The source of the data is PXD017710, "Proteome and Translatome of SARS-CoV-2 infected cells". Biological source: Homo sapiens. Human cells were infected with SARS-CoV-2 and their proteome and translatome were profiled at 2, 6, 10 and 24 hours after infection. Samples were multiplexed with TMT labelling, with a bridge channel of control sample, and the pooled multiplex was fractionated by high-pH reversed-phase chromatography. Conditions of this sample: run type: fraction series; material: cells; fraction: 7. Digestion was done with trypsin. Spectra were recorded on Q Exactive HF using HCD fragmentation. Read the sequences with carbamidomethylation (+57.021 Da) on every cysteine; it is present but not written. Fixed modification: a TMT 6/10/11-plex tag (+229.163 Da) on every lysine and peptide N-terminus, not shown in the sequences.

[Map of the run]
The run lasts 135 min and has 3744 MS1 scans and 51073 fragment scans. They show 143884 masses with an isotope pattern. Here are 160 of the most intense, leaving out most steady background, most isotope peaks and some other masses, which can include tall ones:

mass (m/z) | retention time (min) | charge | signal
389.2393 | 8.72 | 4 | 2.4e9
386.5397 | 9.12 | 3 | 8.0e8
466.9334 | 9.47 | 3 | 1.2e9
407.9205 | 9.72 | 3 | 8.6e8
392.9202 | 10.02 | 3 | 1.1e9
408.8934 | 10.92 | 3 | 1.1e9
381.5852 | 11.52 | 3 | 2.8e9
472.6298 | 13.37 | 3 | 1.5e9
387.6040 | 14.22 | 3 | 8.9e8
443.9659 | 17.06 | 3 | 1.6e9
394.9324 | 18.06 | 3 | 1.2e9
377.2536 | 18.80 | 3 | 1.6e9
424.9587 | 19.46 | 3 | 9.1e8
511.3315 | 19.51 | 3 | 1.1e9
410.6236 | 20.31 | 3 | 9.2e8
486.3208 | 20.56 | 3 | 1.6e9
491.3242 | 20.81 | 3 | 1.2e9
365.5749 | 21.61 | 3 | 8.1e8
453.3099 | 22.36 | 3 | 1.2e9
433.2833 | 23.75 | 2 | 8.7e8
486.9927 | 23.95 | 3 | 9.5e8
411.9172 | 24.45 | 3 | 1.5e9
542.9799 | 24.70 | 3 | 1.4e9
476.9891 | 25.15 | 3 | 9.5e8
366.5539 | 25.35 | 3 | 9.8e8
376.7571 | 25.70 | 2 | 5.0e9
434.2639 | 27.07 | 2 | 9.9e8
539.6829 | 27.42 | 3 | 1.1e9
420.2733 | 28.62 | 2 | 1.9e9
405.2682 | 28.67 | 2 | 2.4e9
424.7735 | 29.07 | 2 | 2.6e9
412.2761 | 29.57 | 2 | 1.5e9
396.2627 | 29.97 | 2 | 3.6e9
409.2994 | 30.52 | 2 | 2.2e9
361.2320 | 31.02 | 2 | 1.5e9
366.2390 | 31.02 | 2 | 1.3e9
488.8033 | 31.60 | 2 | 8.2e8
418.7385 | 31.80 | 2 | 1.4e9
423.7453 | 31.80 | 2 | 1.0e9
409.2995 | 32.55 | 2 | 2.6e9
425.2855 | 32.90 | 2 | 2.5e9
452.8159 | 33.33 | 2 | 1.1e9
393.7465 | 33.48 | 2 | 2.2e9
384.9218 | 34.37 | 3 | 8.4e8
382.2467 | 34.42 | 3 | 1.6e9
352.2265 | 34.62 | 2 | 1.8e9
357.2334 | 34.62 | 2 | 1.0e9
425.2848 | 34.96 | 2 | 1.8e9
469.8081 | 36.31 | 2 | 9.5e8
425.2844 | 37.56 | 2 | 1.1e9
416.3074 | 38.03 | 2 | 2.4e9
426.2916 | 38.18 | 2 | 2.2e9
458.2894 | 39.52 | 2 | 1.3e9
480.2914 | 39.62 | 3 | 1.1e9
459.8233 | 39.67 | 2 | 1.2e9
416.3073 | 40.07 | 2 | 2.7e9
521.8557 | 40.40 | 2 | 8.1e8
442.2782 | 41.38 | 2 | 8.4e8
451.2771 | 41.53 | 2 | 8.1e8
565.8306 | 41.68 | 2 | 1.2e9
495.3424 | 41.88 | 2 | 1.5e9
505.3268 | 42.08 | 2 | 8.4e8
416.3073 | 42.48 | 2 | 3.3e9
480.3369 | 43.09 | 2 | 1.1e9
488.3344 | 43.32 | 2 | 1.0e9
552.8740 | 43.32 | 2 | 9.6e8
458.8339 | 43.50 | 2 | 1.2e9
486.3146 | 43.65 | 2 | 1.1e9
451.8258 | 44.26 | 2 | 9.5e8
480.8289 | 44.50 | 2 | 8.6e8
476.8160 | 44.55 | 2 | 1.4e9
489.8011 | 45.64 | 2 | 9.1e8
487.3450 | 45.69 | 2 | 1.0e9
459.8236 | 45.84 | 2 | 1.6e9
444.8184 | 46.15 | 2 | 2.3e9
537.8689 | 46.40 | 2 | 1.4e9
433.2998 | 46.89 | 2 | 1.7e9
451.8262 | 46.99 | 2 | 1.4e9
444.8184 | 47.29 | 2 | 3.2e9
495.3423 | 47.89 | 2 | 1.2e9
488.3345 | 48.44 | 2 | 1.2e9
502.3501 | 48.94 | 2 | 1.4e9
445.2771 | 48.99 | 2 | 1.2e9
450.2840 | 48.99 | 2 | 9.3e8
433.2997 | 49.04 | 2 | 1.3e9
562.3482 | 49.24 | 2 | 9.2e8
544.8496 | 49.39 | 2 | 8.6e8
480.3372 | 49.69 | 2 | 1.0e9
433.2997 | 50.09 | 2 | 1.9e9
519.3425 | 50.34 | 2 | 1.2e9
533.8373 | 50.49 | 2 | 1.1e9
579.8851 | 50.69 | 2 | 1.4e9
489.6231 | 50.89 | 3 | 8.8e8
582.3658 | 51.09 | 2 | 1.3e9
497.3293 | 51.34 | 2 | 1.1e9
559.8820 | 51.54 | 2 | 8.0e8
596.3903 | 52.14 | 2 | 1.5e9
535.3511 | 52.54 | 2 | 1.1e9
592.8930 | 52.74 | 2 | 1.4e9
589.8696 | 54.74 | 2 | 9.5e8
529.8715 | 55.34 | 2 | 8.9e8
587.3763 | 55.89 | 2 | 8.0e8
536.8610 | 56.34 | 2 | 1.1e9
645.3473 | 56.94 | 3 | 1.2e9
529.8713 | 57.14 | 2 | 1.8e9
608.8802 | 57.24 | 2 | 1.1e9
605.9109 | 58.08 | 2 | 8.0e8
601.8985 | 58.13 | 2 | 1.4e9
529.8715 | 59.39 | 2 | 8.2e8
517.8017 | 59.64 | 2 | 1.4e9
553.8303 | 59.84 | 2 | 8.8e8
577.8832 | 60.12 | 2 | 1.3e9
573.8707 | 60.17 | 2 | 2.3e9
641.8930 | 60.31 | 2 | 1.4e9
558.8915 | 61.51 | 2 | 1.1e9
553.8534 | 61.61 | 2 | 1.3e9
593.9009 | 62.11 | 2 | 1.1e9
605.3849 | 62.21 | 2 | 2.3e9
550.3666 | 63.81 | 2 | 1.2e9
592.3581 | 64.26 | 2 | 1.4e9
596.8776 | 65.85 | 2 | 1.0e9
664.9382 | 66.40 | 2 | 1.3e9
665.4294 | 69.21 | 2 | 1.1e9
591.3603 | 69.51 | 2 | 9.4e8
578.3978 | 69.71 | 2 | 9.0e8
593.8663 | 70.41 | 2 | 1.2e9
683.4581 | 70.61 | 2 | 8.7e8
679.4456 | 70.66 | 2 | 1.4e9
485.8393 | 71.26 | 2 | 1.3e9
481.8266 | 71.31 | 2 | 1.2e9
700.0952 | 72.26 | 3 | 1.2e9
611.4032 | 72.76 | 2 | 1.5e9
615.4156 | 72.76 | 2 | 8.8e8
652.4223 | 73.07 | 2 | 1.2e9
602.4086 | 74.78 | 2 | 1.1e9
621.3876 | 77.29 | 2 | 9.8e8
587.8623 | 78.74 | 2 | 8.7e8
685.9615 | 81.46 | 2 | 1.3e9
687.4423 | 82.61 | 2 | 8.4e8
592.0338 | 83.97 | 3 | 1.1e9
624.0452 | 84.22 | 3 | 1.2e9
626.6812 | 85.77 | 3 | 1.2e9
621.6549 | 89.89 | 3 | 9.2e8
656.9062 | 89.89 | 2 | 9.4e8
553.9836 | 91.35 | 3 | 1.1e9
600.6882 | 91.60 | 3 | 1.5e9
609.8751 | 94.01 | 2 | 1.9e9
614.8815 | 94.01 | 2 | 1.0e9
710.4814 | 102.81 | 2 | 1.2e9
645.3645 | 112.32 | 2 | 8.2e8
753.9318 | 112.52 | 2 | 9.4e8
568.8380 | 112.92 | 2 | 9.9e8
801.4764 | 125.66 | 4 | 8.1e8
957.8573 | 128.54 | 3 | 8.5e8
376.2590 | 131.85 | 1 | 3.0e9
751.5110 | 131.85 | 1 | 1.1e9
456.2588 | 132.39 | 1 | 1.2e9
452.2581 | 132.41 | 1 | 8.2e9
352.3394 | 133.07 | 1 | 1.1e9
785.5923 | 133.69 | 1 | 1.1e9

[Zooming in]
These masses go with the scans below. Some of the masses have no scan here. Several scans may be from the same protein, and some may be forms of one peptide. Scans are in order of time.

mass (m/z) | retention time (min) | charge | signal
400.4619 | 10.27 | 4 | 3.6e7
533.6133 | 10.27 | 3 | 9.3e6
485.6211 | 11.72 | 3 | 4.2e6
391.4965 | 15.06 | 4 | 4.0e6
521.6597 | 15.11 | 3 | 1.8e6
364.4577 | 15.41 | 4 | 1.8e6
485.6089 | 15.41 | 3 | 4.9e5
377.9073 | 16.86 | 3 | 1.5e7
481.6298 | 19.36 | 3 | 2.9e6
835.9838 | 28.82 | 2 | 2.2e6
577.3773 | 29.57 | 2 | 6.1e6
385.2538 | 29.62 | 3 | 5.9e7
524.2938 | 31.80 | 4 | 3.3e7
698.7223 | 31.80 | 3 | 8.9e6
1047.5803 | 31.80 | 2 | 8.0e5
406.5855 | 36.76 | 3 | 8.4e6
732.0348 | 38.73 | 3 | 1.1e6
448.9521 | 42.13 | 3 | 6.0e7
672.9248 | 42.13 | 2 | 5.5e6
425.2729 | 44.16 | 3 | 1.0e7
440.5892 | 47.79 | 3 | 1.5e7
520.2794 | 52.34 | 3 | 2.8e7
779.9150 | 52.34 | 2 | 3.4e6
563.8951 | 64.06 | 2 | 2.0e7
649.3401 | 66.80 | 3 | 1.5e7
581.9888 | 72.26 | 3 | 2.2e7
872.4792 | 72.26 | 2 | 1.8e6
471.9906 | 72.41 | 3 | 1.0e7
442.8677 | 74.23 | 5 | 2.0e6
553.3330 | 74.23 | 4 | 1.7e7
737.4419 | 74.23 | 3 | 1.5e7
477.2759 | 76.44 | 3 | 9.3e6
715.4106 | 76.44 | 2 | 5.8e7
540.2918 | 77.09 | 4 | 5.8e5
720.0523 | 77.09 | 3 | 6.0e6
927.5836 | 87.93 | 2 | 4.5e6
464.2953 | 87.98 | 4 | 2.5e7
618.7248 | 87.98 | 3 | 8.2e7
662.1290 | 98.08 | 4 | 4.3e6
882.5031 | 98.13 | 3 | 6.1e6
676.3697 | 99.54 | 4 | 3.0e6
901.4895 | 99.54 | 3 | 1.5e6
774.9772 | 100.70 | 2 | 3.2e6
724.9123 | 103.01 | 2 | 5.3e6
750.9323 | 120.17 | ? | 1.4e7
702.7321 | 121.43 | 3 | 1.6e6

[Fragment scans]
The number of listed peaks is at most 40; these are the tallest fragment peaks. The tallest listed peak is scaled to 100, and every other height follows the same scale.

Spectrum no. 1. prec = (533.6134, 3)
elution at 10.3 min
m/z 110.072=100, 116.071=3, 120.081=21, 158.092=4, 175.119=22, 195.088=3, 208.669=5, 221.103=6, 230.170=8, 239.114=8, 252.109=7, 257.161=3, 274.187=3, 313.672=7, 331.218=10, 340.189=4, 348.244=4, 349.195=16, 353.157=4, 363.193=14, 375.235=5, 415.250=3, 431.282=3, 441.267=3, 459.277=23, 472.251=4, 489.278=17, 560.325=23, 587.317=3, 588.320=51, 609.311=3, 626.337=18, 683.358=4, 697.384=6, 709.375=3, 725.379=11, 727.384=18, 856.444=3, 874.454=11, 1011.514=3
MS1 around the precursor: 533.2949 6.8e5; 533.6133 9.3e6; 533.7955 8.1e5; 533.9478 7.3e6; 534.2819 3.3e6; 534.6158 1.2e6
Assignment: TQEHFTHNTVR
P(correct): 99%
Fragment matches: 110.072 is immonium H | 120.081 is immonium F | 158.092 is y1-17 | 175.119 is y1 | 221.103 is internal TH-18 | 230.170 is intact tag | 239.114 is internal TH | 252.109 is internal HN | 257.161 is y2-17 | 274.187 is y2 | 313.672 is y5(2+) | 331.218 is b1 | 353.157 is internal THN | 363.193 is b4(2+) | 375.235 is y3 | 431.282 is a2 | 441.267 is b2-18 | 459.277 is b2 | 472.251 is y4-17 | 489.278 is y4 | 560.325 is a3 | 588.320 is b3 | 609.311 is y5-17 | 626.337 is y5 | 697.384 is a4 | 709.375 is y6-18 | 725.379 is b4 | 727.384 is y6 | 856.444 is y7-18 | 874.454 is y7 | 1011.514 is y8

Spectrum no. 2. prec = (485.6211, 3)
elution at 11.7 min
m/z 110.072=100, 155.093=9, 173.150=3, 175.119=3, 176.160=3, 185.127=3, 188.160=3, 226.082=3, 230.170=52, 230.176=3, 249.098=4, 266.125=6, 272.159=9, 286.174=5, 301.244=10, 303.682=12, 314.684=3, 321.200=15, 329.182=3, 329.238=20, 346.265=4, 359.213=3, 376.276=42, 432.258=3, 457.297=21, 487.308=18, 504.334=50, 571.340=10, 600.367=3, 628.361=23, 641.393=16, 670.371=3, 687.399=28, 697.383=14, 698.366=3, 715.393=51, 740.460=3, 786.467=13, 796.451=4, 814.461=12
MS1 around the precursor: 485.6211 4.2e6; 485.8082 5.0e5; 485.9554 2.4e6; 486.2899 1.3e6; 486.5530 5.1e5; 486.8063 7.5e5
Assignment: VQNGSVHQK
P(correct): 99%
Fragment matches: 110.072 is immonium H | 230.170 is intact tag | 266.125 is internal HQ | 301.244 is a1 | 321.200 is y3(2+) | 329.238 is b1 | 376.276 is y1 | 457.297 is b2 | 487.308 is y2-17 | 504.334 is y2 | 571.340 is b3 | 600.367 is a4 | 628.361 is b4 | 641.393 is y3 | 687.399 is a5 | 697.383 is b5-18 | 698.366 is b5-17 | 715.393 is b5 | 740.460 is y4 | 786.467 is a6 | 796.451 is b6-18 | 814.461 is b6

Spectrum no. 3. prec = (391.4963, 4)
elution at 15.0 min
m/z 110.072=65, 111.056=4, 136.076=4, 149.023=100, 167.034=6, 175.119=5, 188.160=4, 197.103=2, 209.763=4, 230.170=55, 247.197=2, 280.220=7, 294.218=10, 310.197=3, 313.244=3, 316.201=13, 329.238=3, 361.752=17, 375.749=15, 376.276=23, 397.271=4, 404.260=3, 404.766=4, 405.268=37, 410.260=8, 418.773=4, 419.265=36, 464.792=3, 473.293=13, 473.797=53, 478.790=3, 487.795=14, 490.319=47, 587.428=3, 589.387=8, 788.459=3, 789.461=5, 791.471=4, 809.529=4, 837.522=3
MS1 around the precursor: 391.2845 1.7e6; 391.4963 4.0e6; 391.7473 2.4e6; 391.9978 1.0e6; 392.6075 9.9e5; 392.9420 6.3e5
Assignment: KYSHVNK
P(correct): 99%
Fragment matches: 110.072 is immonium H | 136.076 is immonium Y | 230.170 is intact tag | 294.218 is b1(2+) | 375.749 is b2(2+) | 376.276 is y1 | 410.260 is b3-18(2+) | 419.265 is b3(2+) | 473.293 is y2-17 | 478.790 is b4-18(2+) | 487.795 is b4(2+) | 490.319 is y2 | 587.428 is b1 | 589.387 is y3 | 809.529 is a3 | 837.522 is b3

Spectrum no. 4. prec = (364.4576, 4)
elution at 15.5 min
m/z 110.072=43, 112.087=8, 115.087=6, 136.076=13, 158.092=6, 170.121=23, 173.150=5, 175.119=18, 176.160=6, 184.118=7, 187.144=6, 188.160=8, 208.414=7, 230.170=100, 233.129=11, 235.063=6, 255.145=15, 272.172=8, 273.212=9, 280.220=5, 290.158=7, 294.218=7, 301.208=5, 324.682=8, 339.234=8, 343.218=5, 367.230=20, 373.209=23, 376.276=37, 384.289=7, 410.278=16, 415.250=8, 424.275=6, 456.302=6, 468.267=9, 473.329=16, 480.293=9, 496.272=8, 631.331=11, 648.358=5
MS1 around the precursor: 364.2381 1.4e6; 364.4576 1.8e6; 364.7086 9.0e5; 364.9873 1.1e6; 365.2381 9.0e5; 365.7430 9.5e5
Assignment: HETLPYGRPR
P(correct): 99%
Fragment matches: 110.072 is immonium H | 112.087 is immonium R-17 | 136.076 is immonium Y | 158.092 is y1-17 | 175.119 is y1 | 184.118 is b1(2+) | 230.170 is intact tag | 255.145 is y2-17 | 272.172 is y2 | 290.158 is b3-18(2+) | 324.682 is y5(2+) | 339.234 is a1 | 367.230 is b1 | 373.209 is y6(2+) | 468.267 is y4-17 | 496.272 is b2 | 631.331 is y5-17 | 648.358 is y5

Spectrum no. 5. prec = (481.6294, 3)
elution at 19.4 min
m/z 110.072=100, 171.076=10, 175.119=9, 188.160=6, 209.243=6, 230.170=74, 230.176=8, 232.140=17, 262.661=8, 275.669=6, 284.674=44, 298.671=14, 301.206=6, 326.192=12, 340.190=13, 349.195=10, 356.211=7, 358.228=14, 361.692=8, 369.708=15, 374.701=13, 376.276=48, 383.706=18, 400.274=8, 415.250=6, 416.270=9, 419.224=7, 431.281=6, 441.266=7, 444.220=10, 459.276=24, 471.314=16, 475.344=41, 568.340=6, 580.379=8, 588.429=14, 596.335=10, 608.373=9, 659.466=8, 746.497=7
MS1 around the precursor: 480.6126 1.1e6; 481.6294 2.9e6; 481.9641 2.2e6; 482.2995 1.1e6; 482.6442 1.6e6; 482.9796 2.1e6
Assignment: QTHTSAIVK
P(correct): 99%
Fragment matches: 110.072 is immonium H | 230.170 is intact tag | 298.671 is b3(2+) | 340.190 is b4-18(2+) | 349.195 is b4(2+) | 358.228 is b1 | 376.276 is y1 | 383.706 is b5-18(2+) | 419.224 is b6-18(2+) | 431.281 is a2 | 441.266 is b2-18 | 459.276 is b2 | 475.344 is y2 | 568.340 is a3 | 588.429 is y3 | 596.335 is b3 | 659.466 is y4 | 746.497 is y5

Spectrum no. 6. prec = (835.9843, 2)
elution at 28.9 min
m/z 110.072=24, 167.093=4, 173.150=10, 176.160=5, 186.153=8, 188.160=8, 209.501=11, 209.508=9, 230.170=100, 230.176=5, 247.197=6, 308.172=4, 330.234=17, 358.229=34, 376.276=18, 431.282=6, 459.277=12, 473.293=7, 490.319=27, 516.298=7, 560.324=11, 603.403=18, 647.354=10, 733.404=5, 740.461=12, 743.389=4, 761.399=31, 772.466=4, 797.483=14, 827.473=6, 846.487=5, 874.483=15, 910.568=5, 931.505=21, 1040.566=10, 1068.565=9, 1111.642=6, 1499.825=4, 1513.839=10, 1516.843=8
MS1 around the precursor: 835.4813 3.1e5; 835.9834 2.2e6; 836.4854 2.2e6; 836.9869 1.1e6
Assignment: QTTSNLGHLNK
P(correct): 99%
Fragment matches: 110.072 is immonium H | 230.170 is intact tag | 308.172 is internal LGH | 330.234 is a1 | 358.229 is b1 | 376.276 is y1 | 431.282 is a2 | 459.277 is b2 | 473.293 is y2-17 | 490.319 is y2 | 560.324 is b3 | 603.403 is y3 | 647.354 is b4 | 733.404 is a5 | 740.461 is y4 | 743.389 is b5-18 | 761.399 is b5 | 797.483 is y5 | 827.473 is p-17(2+) | 846.487 is a6 | 874.483 is b6 | 910.568 is y6 | 931.505 is b7 | 1040.566 is a8 | 1068.565 is b8 | 1111.642 is y8

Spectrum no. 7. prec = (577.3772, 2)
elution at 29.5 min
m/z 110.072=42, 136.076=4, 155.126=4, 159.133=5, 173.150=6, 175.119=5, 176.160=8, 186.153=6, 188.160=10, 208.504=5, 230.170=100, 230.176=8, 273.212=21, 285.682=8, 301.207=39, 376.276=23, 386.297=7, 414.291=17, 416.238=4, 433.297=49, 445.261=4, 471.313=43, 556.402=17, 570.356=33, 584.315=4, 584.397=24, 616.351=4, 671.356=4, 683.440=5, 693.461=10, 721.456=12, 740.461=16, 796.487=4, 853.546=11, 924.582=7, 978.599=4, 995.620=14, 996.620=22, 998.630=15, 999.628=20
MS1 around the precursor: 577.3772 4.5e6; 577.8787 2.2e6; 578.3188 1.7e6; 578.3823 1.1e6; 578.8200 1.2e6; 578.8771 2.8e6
Assignment: ALGLHGK
P(correct): 99%
Fragment matches: 110.072 is immonium H | 230.170 is intact tag | 273.212 is a1 | 301.207 is b1 | 376.276 is y1 | 386.297 is a2 | 414.291 is b2 | 433.297 is y2 | 471.313 is b3 | 556.402 is a4 | 570.356 is y3 | 584.397 is b4 | 683.440 is y4 | 693.461 is a5 | 721.456 is b5 | 740.461 is y5 | 853.546 is y6

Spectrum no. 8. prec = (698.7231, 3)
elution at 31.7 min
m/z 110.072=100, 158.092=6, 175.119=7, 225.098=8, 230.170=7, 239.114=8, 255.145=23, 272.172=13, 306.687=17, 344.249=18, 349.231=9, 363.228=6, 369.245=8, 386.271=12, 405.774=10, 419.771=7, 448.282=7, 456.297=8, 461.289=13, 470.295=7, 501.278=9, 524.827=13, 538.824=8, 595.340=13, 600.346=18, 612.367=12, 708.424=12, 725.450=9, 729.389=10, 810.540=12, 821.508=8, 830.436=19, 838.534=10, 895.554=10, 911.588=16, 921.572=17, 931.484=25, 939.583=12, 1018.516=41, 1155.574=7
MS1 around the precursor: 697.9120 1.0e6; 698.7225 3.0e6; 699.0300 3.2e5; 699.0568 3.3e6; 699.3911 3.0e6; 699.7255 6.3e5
Assignment: RPELLTHSTTEVTQPR
P(correct): 99%
Fragment matches: 110.072 is immonium H | 158.092 is y1-17 | 175.119 is y1 | 225.098 is internal HS | 230.170 is intact tag | 239.114 is internal TH | 255.145 is y2-17 | 272.172 is y2 | 306.687 is b3(2+) | 363.228 is b4(2+) | 386.271 is b1 | 419.771 is b5(2+) | 461.289 is b6-18(2+) | 470.295 is b6(2+) | 501.278 is y4 | 538.824 is b7(2+) | 595.340 is b3-17 | 600.346 is y5 | 612.367 is b3 | 708.424 is b4-17 | 725.450 is b4 | 729.389 is y6 | 810.540 is a5 | 821.508 is b5-17 | 830.436 is y7 | 838.534 is b5 | 911.588 is a6 | 921.572 is b6-18 | 931.484 is y8 | 939.583 is b6 | 1018.516 is y9 | 1155.574 is y10

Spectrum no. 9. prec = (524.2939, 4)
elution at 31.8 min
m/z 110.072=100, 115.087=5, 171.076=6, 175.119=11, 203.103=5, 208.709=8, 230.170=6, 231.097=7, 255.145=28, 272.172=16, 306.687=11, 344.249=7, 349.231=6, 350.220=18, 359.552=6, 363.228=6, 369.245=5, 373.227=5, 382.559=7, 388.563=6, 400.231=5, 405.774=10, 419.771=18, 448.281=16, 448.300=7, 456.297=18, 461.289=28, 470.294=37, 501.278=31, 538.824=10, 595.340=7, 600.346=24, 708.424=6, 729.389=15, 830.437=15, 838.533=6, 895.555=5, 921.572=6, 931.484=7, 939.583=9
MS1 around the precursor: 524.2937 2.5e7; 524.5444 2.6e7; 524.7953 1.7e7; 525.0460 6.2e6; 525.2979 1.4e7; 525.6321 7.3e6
The same neutral mass as scan 8, at another charge and at about the same time. Recurring here: scan 8's b7(2+), y1, y2, y4, y5, y6, y7 and y8.
Assignment: RPELLTHSTTEVTQPR
P(correct): 99%
Fragment matches: 110.072 is immonium H | 175.119 is y1 | 203.103 is internal TT | 230.170 is intact tag | 231.097 is internal TE | 255.145 is y2-17 | 272.172 is y2 | 306.687 is b3(2+) | 359.552 is b7(3+) | 363.228 is b4(2+) | 388.563 is b8(3+) | 400.231 is y3 | 419.771 is b5(2+) | 461.289 is b6-18(2+) | 470.294 is b6(2+) | 501.278 is y4 | 538.824 is b7(2+) | 595.340 is b3-17 | 600.346 is y5 | 708.424 is b4-17 | 729.389 is y6 | 830.437 is y7 | 838.533 is b5 | 921.572 is b6-18 | 931.484 is y8 | 939.583 is b6

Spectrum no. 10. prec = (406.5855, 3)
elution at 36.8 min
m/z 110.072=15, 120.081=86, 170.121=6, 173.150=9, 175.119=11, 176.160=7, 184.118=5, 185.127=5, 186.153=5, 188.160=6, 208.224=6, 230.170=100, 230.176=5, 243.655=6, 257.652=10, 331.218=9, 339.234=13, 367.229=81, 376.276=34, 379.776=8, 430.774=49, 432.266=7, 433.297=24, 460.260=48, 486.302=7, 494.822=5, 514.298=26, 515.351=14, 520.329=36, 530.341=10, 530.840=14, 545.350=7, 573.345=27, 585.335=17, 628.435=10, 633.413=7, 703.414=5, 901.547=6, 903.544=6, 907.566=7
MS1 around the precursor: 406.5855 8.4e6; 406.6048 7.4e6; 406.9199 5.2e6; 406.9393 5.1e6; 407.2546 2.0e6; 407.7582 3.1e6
Assignment: HFALSGK
P(correct): 99%
Fragment matches: 110.072 is immonium H | 120.081 is immonium F | 184.118 is b1(2+) | 185.127 is internal AL | 230.170 is intact tag | 257.652 is b2(2+) | 339.234 is a1 | 367.229 is b1 | 376.276 is y1 | 433.297 is y2 | 486.302 is a2 | 514.298 is b2 | 520.329 is y3 | 585.335 is b3 | 633.413 is y4

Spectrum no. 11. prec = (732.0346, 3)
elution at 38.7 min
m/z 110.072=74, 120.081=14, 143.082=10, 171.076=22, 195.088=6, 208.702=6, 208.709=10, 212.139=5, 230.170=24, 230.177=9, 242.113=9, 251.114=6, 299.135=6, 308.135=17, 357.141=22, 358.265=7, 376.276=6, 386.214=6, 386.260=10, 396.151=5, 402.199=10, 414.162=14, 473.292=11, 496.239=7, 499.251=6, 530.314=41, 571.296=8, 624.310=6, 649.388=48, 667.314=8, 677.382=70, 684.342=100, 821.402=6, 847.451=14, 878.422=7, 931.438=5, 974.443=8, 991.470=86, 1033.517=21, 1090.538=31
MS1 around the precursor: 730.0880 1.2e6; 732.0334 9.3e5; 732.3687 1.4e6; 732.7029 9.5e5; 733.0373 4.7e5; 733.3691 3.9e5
Assignment: GVSGFP(+15.99)GADGIP(+15.99)GHP(+15.99)GQGGPR
P(correct): 75%
Could also be: none of these (25%)
Fragment matches: 110.072 is immonium H | 120.081 is immonium F | 143.082 is internal P(+15.99)G-28 | 171.076 is internal P(+15.99)G | 195.088 is internal GH | 230.170 is intact tag | 242.113 is internal P(+15.99)GA | 251.114 is internal HP(+15.99) | 299.135 is internal P(+15.99)GQ | 308.135 is internal P(+15.99)GH | 357.141 is internal P(+15.99)GAD | 358.265 is a2 | 386.214 is y4 | 386.260 is b2 | 414.162 is internal P(+15.99)GADG | 473.292 is b3 | 496.239 is y10(2+) | 530.314 is b4 | 571.296 is y6 | 649.388 is a5 | 667.314 is y7-17 | 677.382 is b5 | 684.342 is y7 | 821.402 is y8 | 847.451 is b7 | 878.422 is y9 | 974.443 is y10-17 | 991.470 is y10 | 1033.517 is b9 | 1090.538 is b10

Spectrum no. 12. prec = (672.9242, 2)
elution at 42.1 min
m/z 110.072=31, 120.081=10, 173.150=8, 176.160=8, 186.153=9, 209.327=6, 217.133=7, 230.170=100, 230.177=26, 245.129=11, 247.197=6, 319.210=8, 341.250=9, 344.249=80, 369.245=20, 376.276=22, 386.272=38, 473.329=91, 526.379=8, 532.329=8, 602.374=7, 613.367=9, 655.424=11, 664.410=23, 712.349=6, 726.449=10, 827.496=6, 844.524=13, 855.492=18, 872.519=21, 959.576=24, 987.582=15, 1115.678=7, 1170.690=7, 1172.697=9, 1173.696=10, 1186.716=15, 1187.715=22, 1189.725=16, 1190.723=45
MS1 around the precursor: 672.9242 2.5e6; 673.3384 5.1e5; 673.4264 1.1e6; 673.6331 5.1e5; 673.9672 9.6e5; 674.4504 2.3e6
Assignment: RPFLEPK
P(correct): 98%
Fragment matches: 120.081 is immonium F | 230.170 is intact tag | 376.276 is y1 | 386.272 is b1 | 473.329 is y2 | 602.374 is y3 | 613.367 is b3-17 | 664.410 is p-17(2+) | 726.449 is b4-17 | 844.524 is a5 | 855.492 is b5-17 | 872.519 is b5 | 959.576 is y6

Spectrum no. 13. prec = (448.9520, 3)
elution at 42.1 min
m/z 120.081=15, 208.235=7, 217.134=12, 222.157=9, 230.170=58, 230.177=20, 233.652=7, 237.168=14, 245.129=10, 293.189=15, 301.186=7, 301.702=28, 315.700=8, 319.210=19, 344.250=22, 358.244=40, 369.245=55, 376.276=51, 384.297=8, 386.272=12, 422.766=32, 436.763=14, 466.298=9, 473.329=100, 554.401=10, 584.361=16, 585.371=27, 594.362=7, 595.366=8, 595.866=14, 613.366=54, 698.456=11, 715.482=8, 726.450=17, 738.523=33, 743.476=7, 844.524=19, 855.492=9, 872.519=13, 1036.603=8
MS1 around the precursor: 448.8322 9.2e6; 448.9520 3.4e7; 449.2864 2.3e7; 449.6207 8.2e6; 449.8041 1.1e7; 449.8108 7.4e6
Same neutral mass as scan 12, at another charge and at about the same time. The peaks in common include that scan's b1, b5, y1 and y2.
Assignment: RPFLEPK
P(correct): 99%
Fragment matches: 120.081 is immonium F | 217.134 is internal PF-28 | 230.170 is intact tag | 233.652 is b2-17(2+) | 237.168 is y2(2+) | 245.129 is internal PF | 315.700 is b3(2+) | 376.276 is y1 | 386.272 is b1 | 436.763 is b5(2+) | 466.298 is b2-17 | 473.329 is y2 | 584.361 is y3-18 | 613.366 is b3-17 | 715.482 is a4 | 726.450 is b4-17 | 743.476 is b4 | 844.524 is a5 | 855.492 is b5-17 | 872.519 is b5

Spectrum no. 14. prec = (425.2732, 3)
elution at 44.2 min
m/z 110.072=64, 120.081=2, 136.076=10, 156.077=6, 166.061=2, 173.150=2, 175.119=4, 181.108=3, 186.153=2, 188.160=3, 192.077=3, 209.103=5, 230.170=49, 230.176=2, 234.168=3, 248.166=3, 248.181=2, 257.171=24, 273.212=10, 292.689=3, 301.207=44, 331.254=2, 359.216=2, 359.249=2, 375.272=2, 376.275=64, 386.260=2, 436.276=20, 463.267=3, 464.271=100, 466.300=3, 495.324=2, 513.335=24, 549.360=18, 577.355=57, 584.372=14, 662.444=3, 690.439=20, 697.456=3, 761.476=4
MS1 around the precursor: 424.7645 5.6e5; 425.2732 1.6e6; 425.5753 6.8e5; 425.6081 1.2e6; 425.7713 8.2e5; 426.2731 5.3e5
Assignment: AYILAHK
P(correct): 99%
Fragment matches: 110.072 is immonium H | 136.076 is immonium Y | 181.108 is internal AH-28 | 209.103 is internal AH | 230.170 is intact tag | 257.171 is y2(2+) | 273.212 is a1 | 292.689 is y3(2+) | 301.207 is b1 | 359.249 is y1-17 | 376.275 is y1 | 436.276 is a2 | 464.271 is b2 | 495.324 is y2-18 | 513.335 is y2 | 549.360 is a3 | 577.355 is b3 | 584.372 is y3 | 662.444 is a4 | 690.439 is b4 | 697.456 is y4 | 761.476 is b5

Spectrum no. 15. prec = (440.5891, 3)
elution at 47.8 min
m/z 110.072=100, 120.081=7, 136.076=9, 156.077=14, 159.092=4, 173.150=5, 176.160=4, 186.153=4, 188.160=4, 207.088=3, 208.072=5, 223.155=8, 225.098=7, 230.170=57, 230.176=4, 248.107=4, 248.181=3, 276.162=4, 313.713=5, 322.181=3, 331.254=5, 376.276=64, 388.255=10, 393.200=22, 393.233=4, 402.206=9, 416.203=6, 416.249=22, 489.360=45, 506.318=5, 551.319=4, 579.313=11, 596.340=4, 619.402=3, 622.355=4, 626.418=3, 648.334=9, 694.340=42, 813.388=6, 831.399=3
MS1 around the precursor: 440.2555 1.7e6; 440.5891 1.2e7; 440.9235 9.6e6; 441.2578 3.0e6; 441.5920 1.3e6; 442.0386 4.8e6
Assignment: MEGFHIK
P(correct): 65%
Could also be: none of these (35%)
Fragment matches: 110.072 is immonium H | 120.081 is immonium F | 230.170 is intact tag | 313.713 is y3(2+) | 376.276 is y1 | 416.203 is b5(2+) | 489.360 is y2 | 626.418 is y3 | 694.340 is b4 | 813.388 is b5-18 | 831.399 is b5

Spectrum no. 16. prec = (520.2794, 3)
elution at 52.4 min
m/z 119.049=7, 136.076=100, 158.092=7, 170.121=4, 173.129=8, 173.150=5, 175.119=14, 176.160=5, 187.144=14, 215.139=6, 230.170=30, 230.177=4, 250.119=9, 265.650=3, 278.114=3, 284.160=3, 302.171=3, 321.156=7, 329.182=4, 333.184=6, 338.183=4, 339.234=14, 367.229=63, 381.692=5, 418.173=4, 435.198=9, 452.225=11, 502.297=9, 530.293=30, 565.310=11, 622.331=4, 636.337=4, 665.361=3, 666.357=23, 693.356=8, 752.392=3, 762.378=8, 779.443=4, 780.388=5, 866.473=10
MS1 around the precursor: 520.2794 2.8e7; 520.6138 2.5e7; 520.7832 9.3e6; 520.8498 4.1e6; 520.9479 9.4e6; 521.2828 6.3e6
Assignment: HYYSITINYR
P(correct): 99%
Fragment matches: 136.076 is immonium Y | 158.092 is y1-17 | 175.119 is y1 | 187.144 is internal IT-28 | 215.139 is internal IT | 230.170 is intact tag | 250.119 is internal NY-28 | 265.650 is b2(2+) | 278.114 is internal NY | 284.160 is internal SIT-18 | 302.171 is internal SIT | 321.156 is y2-17 | 329.182 is internal TIN | 338.183 is y2 | 339.234 is a1 | 367.229 is b1 | 381.692 is b4-18(2+) | 435.198 is y3-17 | 452.225 is y3 | 502.297 is a2 | 530.293 is b2 | 565.310 is y4 | 665.361 is a3 | 666.357 is y5 | 693.356 is b3 | 752.392 is a4 | 762.378 is b4-18 | 779.443 is y6 | 780.388 is b4 | 866.473 is y7

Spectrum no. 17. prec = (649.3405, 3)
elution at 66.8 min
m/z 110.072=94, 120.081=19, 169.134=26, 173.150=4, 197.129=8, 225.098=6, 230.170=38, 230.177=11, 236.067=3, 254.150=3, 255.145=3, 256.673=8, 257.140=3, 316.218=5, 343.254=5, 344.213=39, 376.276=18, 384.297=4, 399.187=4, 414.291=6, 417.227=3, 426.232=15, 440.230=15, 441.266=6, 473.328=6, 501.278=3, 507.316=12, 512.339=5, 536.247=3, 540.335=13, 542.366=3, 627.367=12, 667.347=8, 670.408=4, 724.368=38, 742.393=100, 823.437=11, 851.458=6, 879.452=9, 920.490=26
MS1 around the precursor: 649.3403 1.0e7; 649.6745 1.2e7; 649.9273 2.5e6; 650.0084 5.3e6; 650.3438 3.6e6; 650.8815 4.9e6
Assignment: NPVSDHFPVGCMK
P(correct): 99%
Fragment matches: 110.072 is immonium H | 120.081 is immonium F | 169.134 is internal PV-28 | 197.129 is internal PV | 230.170 is intact tag | 254.150 is internal PVG | 316.218 is a1 | 344.213 is b1 | 376.276 is y1 | 399.187 is internal PVSD | 440.230 is b6(2+) | 441.266 is b2 | 507.316 is y2 | 512.339 is a3 | 536.247 is internal PVSDH | 540.335 is b3 | 627.367 is b4 | 667.347 is y3 | 724.368 is y4 | 742.393 is b5 | 823.437 is y5 | 851.458 is a6 | 879.452 is b6 | 920.490 is y6

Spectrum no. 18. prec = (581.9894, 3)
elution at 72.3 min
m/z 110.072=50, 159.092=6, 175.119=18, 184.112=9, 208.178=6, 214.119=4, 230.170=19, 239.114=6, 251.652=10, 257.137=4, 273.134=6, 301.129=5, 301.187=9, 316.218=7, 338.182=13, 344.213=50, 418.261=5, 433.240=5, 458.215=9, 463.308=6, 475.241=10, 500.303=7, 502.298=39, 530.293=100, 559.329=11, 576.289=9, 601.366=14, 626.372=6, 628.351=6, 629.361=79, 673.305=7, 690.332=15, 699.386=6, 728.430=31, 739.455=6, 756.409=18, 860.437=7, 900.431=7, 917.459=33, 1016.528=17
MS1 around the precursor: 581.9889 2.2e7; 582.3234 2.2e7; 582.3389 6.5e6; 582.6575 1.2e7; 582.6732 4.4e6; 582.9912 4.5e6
Assignment: NWVVVGGLNTHYR
P(correct): 99%
Fragment matches: 110.072 is immonium H | 159.092 is immonium W | 175.119 is y1 | 214.119 is internal VGG | 230.170 is intact tag | 239.114 is internal TH | 273.134 is internal HY-28 | 301.129 is internal HY | 316.218 is a1 | 338.182 is y2 | 344.213 is b1 | 458.215 is y3-17 | 475.241 is y3 | 502.298 is a2 | 530.293 is b2 | 576.289 is y4 | 601.366 is a3 | 629.361 is b3 | 673.305 is y5-17 | 690.332 is y5 | 728.430 is b4 | 860.437 is y7 | 900.431 is y8-17 | 917.459 is y8 | 1016.528 is y9

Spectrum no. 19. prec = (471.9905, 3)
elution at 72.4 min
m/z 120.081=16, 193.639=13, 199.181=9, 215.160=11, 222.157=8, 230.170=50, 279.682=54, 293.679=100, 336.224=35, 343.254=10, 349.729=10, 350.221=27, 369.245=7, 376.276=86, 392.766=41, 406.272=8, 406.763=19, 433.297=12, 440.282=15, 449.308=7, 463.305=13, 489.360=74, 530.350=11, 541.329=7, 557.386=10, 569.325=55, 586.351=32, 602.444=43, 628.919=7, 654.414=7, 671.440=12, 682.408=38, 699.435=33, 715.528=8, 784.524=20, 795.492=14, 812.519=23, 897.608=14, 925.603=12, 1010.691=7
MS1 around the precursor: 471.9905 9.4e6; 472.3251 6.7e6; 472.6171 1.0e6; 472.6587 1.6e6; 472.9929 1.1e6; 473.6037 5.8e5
Assignment: RAELILLK
P(correct): 99%
Fragment matches: 193.639 is b1(2+) | 230.170 is intact tag | 293.679 is b3(2+) | 350.221 is b4(2+) | 376.276 is y1 | 406.763 is b5(2+) | 440.282 is b2-17 | 463.305 is b6(2+) | 489.360 is y2 | 569.325 is b3-17 | 586.351 is b3 | 602.444 is y3 | 671.440 is a4 | 682.408 is b4-17 | 699.435 is b4 | 715.528 is y4 | 784.524 is a5 | 795.492 is b5-17 | 812.519 is b5 | 897.608 is a6 | 925.603 is b6

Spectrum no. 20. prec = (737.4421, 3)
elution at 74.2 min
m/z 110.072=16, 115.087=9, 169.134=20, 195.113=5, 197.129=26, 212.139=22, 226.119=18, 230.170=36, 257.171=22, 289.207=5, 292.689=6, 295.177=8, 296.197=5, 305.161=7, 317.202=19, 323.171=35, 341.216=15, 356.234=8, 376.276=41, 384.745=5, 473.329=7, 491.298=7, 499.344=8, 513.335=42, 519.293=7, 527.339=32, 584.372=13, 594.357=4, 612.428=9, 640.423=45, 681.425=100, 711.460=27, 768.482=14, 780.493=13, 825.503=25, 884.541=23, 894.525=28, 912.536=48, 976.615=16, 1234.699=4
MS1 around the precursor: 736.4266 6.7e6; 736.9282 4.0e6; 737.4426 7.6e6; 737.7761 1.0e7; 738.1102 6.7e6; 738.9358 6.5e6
Assignment: SPLLAGGSPPQPVVPAHK
P(correct): 99%
Fragment matches: 110.072 is immonium H | 169.134 is internal PV-28 | 195.113 is internal PP | 197.129 is internal PV | 226.119 is internal PQ | 230.170 is intact tag | 257.171 is y2(2+) | 289.207 is a1 | 292.689 is y3(2+) | 296.197 is internal PVV | 317.202 is b1 | 323.171 is internal PPQ | 341.216 is y4(2+) | 376.276 is y1 | 499.344 is a3 | 513.335 is y2 | 519.293 is internal PPQPV | 527.339 is b3 | 584.372 is y3 | 612.428 is a4 | 640.423 is b4 | 681.425 is y4 | 711.460 is b5 | 768.482 is b6 | 780.493 is y5 | 825.503 is b7 | 884.541 is a8 | 894.525 is b8-18 | 912.536 is b8 | 976.615 is y7 | 1234.699 is b11

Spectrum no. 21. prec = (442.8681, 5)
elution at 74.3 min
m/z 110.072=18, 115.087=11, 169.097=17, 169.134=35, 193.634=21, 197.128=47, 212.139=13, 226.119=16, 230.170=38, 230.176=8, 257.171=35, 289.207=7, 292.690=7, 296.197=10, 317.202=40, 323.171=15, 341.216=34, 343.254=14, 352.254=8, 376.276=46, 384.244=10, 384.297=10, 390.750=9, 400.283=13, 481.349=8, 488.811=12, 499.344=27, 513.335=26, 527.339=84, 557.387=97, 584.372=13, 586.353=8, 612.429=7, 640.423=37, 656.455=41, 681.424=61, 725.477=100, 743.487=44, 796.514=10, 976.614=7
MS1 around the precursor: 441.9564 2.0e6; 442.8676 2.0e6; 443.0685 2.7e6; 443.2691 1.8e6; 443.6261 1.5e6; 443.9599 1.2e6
The same neutral mass as scan 20, at another charge and at about the same time. Recurring here: scan 20's y1, y2, y2(2+), y3, y3(2+), y4, y4(2+) and y7.
Assignment: SPLLAGGSPPQPVVPAHK
P(correct): 99%
Fragment matches: 110.072 is immonium H | 169.097 is internal PA | 169.134 is internal PV-28 | 197.128 is internal PV | 226.119 is internal PQ | 230.170 is intact tag | 257.171 is y2(2+) | 289.207 is a1 | 292.690 is y3(2+) | 296.197 is internal PVV | 317.202 is b1 | 323.171 is internal PPQ | 341.216 is y4(2+) | 376.276 is y1 | 390.750 is y5(2+) | 488.811 is y7(2+) | 499.344 is a3 | 513.335 is y2 | 527.339 is b3 | 584.372 is y3 | 612.429 is a4 | 640.423 is b4 | 681.424 is y4 | 976.614 is y7

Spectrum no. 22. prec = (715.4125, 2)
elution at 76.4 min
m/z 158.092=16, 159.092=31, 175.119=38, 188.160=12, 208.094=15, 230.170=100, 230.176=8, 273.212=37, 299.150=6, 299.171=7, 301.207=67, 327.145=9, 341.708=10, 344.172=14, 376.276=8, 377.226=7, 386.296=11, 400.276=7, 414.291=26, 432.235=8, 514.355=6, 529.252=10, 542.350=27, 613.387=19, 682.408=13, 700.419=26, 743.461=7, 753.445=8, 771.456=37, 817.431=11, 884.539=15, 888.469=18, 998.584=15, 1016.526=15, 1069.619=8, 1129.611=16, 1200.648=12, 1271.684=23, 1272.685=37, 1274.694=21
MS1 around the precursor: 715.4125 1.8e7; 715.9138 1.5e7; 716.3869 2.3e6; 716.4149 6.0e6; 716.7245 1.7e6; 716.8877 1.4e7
Assignment: ALQASALNAWR
P(correct): 99%
Fragment matches: 158.092 is y1-17 | 159.092 is immonium W | 175.119 is y1 | 230.170 is intact tag | 273.212 is a1 | 299.171 is internal ALN | 301.207 is b1 | 344.172 is y2-17 | 386.296 is a2 | 414.291 is b2 | 432.235 is y3 | 514.355 is a3 | 529.252 is y4-17 | 542.350 is b3 | 613.387 is b4 | 682.408 is b5-18 | 700.419 is b5 | 743.461 is a6 | 753.445 is b6-18 | 771.456 is b6 | 817.431 is y7 | 884.539 is b7 | 888.469 is y8 | 998.584 is b8 | 1016.526 is y9 | 1069.619 is b9 | 1129.611 is y10

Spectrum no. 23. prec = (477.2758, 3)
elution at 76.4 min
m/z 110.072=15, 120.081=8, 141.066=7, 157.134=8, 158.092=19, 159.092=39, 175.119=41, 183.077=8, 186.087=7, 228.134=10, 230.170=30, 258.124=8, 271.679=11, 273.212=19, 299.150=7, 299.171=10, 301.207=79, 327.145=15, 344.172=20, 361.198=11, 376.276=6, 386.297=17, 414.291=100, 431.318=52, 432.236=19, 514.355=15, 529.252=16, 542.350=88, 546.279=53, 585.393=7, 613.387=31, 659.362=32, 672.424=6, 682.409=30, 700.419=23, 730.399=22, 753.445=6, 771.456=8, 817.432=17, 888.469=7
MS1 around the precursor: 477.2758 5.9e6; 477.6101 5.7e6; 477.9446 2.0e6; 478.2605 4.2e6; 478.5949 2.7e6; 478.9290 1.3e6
Same neutral mass as scan 22, in a different charge state and at about the same time. Shared peaks include that scan's b3, b4, b5, b6, y1, y3, y7 and y8.
Assignment: ALQASALNAWR
P(correct): 99%
Fragment matches: 158.092 is y1-17 | 159.092 is immonium W | 175.119 is y1 | 186.087 is internal NA | 228.134 is internal LN | 230.170 is intact tag | 258.124 is internal AW | 273.212 is a1 | 299.171 is internal ALN | 301.207 is b1 | 344.172 is y2-17 | 361.198 is y2 | 386.297 is a2 | 414.291 is b2 | 432.236 is y3 | 514.355 is a3 | 529.252 is y4-17 | 542.350 is b3 | 546.279 is y4 | 585.393 is a4 | 613.387 is b4 | 659.362 is y5 | 672.424 is a5 | 682.409 is b5-18 | 700.419 is b5 | 730.399 is y6 | 753.445 is b6-18 | 771.456 is b6 | 817.432 is y7 | 888.469 is y8

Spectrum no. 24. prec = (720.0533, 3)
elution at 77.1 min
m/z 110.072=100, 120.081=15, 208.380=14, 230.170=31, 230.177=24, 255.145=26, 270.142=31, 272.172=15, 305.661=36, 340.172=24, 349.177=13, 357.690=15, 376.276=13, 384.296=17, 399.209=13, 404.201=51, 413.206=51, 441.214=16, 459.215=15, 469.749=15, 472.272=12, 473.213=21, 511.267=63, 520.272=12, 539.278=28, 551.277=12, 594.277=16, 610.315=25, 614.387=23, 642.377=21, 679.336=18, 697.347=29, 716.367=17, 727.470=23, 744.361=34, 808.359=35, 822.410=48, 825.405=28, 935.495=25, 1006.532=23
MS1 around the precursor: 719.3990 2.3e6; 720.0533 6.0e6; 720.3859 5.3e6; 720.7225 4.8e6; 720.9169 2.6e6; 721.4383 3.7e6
Assignment: GHDASQITLALGTAASYPR
P(correct): 99%
Fragment matches: 110.072 is immonium H | 230.170 is intact tag | 255.145 is y2-17 | 270.142 is b3(2+) | 272.172 is y2 | 305.661 is b4(2+) | 340.172 is b5-18(2+) | 349.177 is b5(2+) | 404.201 is b6-18(2+) | 413.206 is b6(2+) | 469.749 is b7(2+) | 511.267 is b8-18(2+) | 520.272 is b8(2+) | 539.278 is b3 | 610.315 is b4 | 679.336 is b5-18 | 697.347 is b5 | 822.410 is y8 | 825.405 is b6 | 935.495 is y9 | 1006.532 is y10

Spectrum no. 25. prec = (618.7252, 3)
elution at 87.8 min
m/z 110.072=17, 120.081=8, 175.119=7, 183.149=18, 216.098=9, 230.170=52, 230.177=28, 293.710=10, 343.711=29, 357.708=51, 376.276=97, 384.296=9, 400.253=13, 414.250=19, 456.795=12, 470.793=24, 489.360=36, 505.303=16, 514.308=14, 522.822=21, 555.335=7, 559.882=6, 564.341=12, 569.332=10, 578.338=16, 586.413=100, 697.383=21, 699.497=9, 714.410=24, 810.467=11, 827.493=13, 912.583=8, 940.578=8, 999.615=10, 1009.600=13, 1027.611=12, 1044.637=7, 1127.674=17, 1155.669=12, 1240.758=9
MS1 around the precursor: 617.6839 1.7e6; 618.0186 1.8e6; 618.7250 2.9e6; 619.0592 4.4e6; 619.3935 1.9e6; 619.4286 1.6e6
Assignment: RAQEILSQLPIK
P(correct): 99%
Fragment matches: 216.098 is internal SQ | 230.170 is intact tag | 293.710 is y3(2+) | 357.708 is b4(2+) | 376.276 is y1 | 414.250 is b5(2+) | 470.793 is b6(2+) | 489.360 is y2 | 505.303 is b7-18(2+) | 514.308 is b7(2+) | 569.332 is b8-18(2+) | 578.338 is b8(2+) | 586.413 is y3 | 697.383 is b4-17 | 699.497 is y4 | 714.410 is b4 | 810.467 is b5-17 | 827.493 is b5 | 912.583 is a6 | 940.578 is b6 | 999.615 is a7 | 1009.600 is b7-18 | 1027.611 is b7 | 1127.674 is a8 | 1155.669 is b8

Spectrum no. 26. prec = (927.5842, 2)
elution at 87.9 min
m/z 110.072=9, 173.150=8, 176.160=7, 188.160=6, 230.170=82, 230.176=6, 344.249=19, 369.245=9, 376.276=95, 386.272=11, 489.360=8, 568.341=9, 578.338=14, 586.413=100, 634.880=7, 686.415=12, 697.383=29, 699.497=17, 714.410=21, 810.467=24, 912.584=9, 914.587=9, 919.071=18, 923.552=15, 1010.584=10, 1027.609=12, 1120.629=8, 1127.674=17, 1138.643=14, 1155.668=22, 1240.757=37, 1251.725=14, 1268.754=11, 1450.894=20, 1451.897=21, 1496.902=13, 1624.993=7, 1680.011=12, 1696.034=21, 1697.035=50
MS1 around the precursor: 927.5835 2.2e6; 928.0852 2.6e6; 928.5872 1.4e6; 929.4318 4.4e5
Same neutral mass as scan 25, at another charge and at about the same time. Recurring here: scan 25's b4, b7, b8, b8(2+), y1, y2, y3 and y4.
Assignment: RAQEILSQLPIK
P(correct): 99%
Fragment matches: 230.170 is intact tag | 376.276 is y1 | 386.272 is b1 | 489.360 is y2 | 568.341 is b3-17 | 578.338 is b8(2+) | 586.413 is y3 | 634.880 is b9(2+) | 686.415 is a4 | 697.383 is b4-17 | 699.497 is y4 | 714.410 is b4 | 810.467 is b5-17 | 914.587 is y6 | 919.071 is p-17(2+) | 923.552 is b6-17 | 1010.584 is b7-17 | 1027.609 is b7 | 1127.674 is a8 | 1138.643 is b8-17 | 1155.668 is b8 | 1240.757 is a9 | 1251.725 is b9-17 | 1268.754 is b9 | 1450.894 is y11-18 | 1451.897 is y11-18 M+1

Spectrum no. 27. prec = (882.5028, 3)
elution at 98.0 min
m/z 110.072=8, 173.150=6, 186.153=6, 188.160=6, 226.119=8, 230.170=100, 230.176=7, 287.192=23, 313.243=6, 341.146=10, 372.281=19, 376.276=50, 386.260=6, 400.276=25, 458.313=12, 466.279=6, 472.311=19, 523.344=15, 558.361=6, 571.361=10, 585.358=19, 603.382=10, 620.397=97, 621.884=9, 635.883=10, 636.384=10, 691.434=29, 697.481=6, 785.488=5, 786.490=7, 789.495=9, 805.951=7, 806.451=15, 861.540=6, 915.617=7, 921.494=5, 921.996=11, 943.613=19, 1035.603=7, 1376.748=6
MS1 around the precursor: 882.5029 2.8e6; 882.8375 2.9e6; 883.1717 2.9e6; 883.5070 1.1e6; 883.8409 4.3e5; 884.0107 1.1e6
Assignment: GIWKPETPQDSSGLAPFK
P(correct): 99%
Fragment matches: 226.119 is internal PQ | 230.170 is intact tag | 287.192 is b1 | 341.146 is internal PQD | 372.281 is a2 | 376.276 is y1 | 400.276 is b2 | 466.279 is y7-17(2+) | 472.311 is b4(2+) | 523.344 is y2 | 558.361 is a3 | 585.358 is b6(2+) | 620.397 is y3 | 635.883 is b7(2+) | 636.384 is b7(2+) M+1 | 691.434 is y4 | 805.951 is b10(2+) | 861.540 is y6 | 915.617 is a4 | 921.494 is b13(2+) | 921.996 is b13(2+) M+1 | 943.613 is b4 | 1035.603 is y8

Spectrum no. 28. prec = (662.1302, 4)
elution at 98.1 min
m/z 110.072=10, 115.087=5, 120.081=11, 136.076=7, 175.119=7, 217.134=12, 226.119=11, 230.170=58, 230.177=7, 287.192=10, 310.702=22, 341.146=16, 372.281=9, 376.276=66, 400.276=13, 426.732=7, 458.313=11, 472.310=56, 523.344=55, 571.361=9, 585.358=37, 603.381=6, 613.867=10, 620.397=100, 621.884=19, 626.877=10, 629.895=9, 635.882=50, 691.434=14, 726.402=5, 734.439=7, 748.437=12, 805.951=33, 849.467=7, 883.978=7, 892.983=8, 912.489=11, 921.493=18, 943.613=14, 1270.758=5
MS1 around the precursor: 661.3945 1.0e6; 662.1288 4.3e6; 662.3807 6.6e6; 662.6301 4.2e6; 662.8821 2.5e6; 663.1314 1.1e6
Same neutral mass as scan 27, at another charge and at about the same time. Shared peaks include scan 27's b6(2+), b7(2+), b10(2+), b13(2+), y1, y2, y3 and y4.
Assignment: GIWKPETPQDSSGLAPFK
P(correct): 99%
Fragment matches: 120.081 is immonium F | 226.119 is internal PQ | 230.170 is intact tag | 287.192 is b1 | 310.702 is y3(2+) | 341.146 is internal PQD | 372.281 is a2 | 376.276 is y1 | 400.276 is b2 | 472.310 is b4(2+) | 523.344 is y2 | 585.358 is b6(2+) | 620.397 is y3 | 626.877 is b7-18(2+) | 635.882 is b7(2+) | 691.434 is y4 | 748.437 is b9(2+) | 805.951 is b10(2+) | 849.467 is b11(2+) | 883.978 is b12-18(2+) | 892.983 is b12(2+) | 912.489 is b13-18(2+) | 921.493 is b13(2+) | 943.613 is b4 | 1270.758 is b7

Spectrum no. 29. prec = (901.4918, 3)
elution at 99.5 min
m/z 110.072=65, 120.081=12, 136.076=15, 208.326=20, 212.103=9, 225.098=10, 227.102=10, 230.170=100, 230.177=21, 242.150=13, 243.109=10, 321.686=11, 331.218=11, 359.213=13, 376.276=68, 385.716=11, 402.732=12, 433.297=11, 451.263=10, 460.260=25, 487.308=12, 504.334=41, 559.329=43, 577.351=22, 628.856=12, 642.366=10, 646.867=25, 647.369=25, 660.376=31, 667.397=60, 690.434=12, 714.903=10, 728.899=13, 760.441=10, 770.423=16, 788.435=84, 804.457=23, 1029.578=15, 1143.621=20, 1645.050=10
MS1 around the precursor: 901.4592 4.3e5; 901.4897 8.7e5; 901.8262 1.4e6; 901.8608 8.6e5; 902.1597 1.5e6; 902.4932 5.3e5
Assignment: ETVTQLQNIIEANSQHYQK
P(correct): 99%
Fragment matches: 110.072 is immonium H | 136.076 is immonium Y | 230.170 is intact tag | 242.150 is internal QL | 243.109 is internal QN | 331.218 is a1 | 359.213 is b1 | 376.276 is y1 | 402.732 is y4(2+) | 460.260 is b2 | 487.308 is y2-17 | 504.334 is y2 | 559.329 is b3 | 642.366 is b4-18 | 660.376 is b4 | 667.397 is y3 | 760.441 is a5 | 770.423 is b5-18 | 788.435 is b5 | 804.457 is y4 | 1029.578 is b7 | 1143.621 is b8

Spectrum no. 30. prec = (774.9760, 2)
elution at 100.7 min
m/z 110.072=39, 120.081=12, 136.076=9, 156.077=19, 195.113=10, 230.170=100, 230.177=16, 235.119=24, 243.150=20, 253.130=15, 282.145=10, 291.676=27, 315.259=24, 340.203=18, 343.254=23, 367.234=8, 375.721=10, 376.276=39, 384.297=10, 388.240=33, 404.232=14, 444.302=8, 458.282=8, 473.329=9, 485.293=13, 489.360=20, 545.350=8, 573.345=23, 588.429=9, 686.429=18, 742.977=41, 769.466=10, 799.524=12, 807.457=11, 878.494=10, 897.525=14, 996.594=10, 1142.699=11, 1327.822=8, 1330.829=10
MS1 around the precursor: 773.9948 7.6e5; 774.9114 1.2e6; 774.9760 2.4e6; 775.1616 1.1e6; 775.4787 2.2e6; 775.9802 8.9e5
Assignment: ITELM(+15.99)QVLK
P(correct): 99%
Fragment matches: 230.170 is intact tag | 315.259 is a1 | 343.254 is b1 | 376.276 is y1 | 444.302 is b2 | 489.360 is y2 | 545.350 is a3 | 573.345 is b3 | 588.429 is y3 | 686.429 is b4 | 742.977 is p-64(2+) | 769.466 is b5-64 | 799.524 is y5-64 | 897.525 is b6-64 | 996.594 is b7-64 | 1142.699 is y8-64

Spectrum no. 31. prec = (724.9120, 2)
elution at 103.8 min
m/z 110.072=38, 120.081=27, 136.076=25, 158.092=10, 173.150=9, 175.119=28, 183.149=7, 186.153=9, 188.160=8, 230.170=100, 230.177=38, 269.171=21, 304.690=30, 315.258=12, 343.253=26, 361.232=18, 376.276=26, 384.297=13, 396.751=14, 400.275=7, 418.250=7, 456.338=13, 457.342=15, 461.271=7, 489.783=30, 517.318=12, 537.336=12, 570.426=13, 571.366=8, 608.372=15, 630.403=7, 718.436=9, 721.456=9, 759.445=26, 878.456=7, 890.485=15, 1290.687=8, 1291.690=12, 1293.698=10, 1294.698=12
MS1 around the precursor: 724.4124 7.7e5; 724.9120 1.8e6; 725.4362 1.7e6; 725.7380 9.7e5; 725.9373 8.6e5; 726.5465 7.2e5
Assignment: LVEFMASGPIR
P(correct): 90%
Fragment matches: 120.081 is immonium F | 158.092 is y1-17 | 175.119 is y1 | 230.170 is intact tag | 315.258 is a1 | 343.253 is b1 | 571.366 is b3 | 718.436 is b4 | 878.456 is y8

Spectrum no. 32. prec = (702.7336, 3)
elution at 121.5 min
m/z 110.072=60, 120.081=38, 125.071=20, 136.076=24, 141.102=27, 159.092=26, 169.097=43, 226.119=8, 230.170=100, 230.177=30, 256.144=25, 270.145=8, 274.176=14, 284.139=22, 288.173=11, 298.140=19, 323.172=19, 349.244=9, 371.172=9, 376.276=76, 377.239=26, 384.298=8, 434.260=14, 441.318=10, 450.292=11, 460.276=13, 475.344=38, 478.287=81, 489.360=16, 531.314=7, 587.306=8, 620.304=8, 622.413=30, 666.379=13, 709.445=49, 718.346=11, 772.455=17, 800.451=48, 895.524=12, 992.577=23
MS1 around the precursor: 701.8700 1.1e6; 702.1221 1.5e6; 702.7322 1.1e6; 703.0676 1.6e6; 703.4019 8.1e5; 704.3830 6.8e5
Assignment: unidentified

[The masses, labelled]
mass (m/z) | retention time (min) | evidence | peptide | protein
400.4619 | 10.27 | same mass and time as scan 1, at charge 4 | TQEHFTHNTVR | PPP3CA
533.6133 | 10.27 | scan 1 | TQEHFTHNTVR | PPP3CA
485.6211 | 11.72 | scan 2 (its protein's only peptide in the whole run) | VQNGSVHQK | YTHDF2 (rests on one peptide)
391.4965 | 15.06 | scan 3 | KYSHVNK | SMC3
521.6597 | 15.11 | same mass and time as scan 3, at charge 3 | KYSHVNK | SMC3
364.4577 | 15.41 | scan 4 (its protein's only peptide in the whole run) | HETLPYGRPR | ENPP1 (rests on one peptide)
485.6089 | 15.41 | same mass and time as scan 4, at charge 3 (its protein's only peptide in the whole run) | HETLPYGRPR | ENPP1 (rests on one peptide)
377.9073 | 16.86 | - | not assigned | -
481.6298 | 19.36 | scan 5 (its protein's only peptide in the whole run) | QTHTSAIVK | SMG7 (rests on one peptide)
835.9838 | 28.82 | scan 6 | QTTSNLGHLNK | PSMD14
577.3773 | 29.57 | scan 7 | ALGLHGK | ABCD3
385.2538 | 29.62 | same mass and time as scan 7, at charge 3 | ALGLHGK | ABCD3
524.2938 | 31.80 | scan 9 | RPELLTHSTTEVTQPR | GTF2I
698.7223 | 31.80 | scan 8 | RPELLTHSTTEVTQPR | GTF2I
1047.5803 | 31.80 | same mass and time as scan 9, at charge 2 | RPELLTHSTTEVTQPR | GTF2I
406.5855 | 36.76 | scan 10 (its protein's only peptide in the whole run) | HFALSGK | SRPK2 (rests on one peptide)
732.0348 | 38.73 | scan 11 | GVSGFP(+15.99)GADGIP(+15.99)GHP(+15.99)GQGGPR (uncertain) | COL4A2, if the peptide is right
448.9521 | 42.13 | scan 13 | RPFLEPK | GTF2I
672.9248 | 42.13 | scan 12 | RPFLEPK | GTF2I
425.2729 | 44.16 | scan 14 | AYILAHK | NME6
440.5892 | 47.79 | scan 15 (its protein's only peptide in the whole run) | MEGFHIK (uncertain) | XIRP2, if the peptide is right (rests on one peptide)
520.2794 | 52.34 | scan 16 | HYYSITINYR | PSMD14
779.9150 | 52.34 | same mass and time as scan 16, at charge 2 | HYYSITINYR | PSMD14
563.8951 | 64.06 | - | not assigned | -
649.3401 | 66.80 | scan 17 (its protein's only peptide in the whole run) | NPVSDHFPVGCMK | EMG1 (rests on one peptide)
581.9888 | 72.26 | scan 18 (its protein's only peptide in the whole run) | NWVVVGGLNTHYR | MRPL24 (rests on one peptide)
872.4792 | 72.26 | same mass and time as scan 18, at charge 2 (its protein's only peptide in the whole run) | NWVVVGGLNTHYR | MRPL24 (rests on one peptide)
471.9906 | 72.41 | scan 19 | RAELILLK | GCC2
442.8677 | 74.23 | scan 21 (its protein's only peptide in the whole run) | SPLLAGGSPPQPVVPAHK | NUP35 (rests on one peptide)
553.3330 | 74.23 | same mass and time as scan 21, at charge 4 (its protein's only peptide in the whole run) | SPLLAGGSPPQPVVPAHK | NUP35 (rests on one peptide)
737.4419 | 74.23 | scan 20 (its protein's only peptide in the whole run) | SPLLAGGSPPQPVVPAHK | NUP35 (rests on one peptide)
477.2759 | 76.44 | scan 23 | ALQASALNAWR | ALDOC
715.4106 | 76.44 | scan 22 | ALQASALNAWR | ALDOC
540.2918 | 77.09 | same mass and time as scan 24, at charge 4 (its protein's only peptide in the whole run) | GHDASQITLALGTAASYPR | NELFCD (rests on one peptide)
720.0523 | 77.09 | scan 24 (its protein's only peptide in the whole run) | GHDASQITLALGTAASYPR | NELFCD (rests on one peptide)
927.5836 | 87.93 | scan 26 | RAQEILSQLPIK | GLRX
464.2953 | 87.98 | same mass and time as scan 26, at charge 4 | RAQEILSQLPIK | GLRX
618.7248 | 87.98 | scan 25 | RAQEILSQLPIK | GLRX
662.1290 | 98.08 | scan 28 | GIWKPETPQDSSGLAPFK | WASHC2C (or a close relative)
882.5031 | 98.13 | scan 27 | GIWKPETPQDSSGLAPFK | WASHC2C (or a close relative)
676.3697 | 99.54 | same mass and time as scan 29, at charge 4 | ETVTQLQNIIEANSQHYQK | GCC2
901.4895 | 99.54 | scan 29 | ETVTQLQNIIEANSQHYQK | GCC2
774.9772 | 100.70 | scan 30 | ITELM(+15.99)QVLK | ABCD3
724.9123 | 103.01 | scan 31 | LVEFMASGPIR | NME6
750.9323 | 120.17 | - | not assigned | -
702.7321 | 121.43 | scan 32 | not assigned | -

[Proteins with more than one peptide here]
- Scans 6 and 16: 2 peptides of 26S proteasome non-ATPase regulatory subunit 14 (PSMD14, O00487). These scans cover residues 176-186 and 199-208 of its 310 residues.
- Scans 7 and 30: 2 peptides of ATP-binding cassette sub-family D member 3 (ABCD3, P28288). These scans cover residues 32-38 and 391-399 of its 659 residues.
- Scans 8, 9, 12 and 13: 2 peptides of General transcription factor II-I (GTF2I, P78347). These scans cover residues 186-192 and 540-555 of its 998 residues.
- Scans 14 and 31: 2 peptides of Nucleoside diphosphate kinase 6 (NME6, O75414). These scans cover residues 72-89 of its 186 residues.
- Scans 19 and 29: 2 peptides of GRIP and coiled-coil domain-containing protein 2 (GCC2, Q8IWJ2). These scans cover residues 214-232 and 922-929 of its 1684 residues.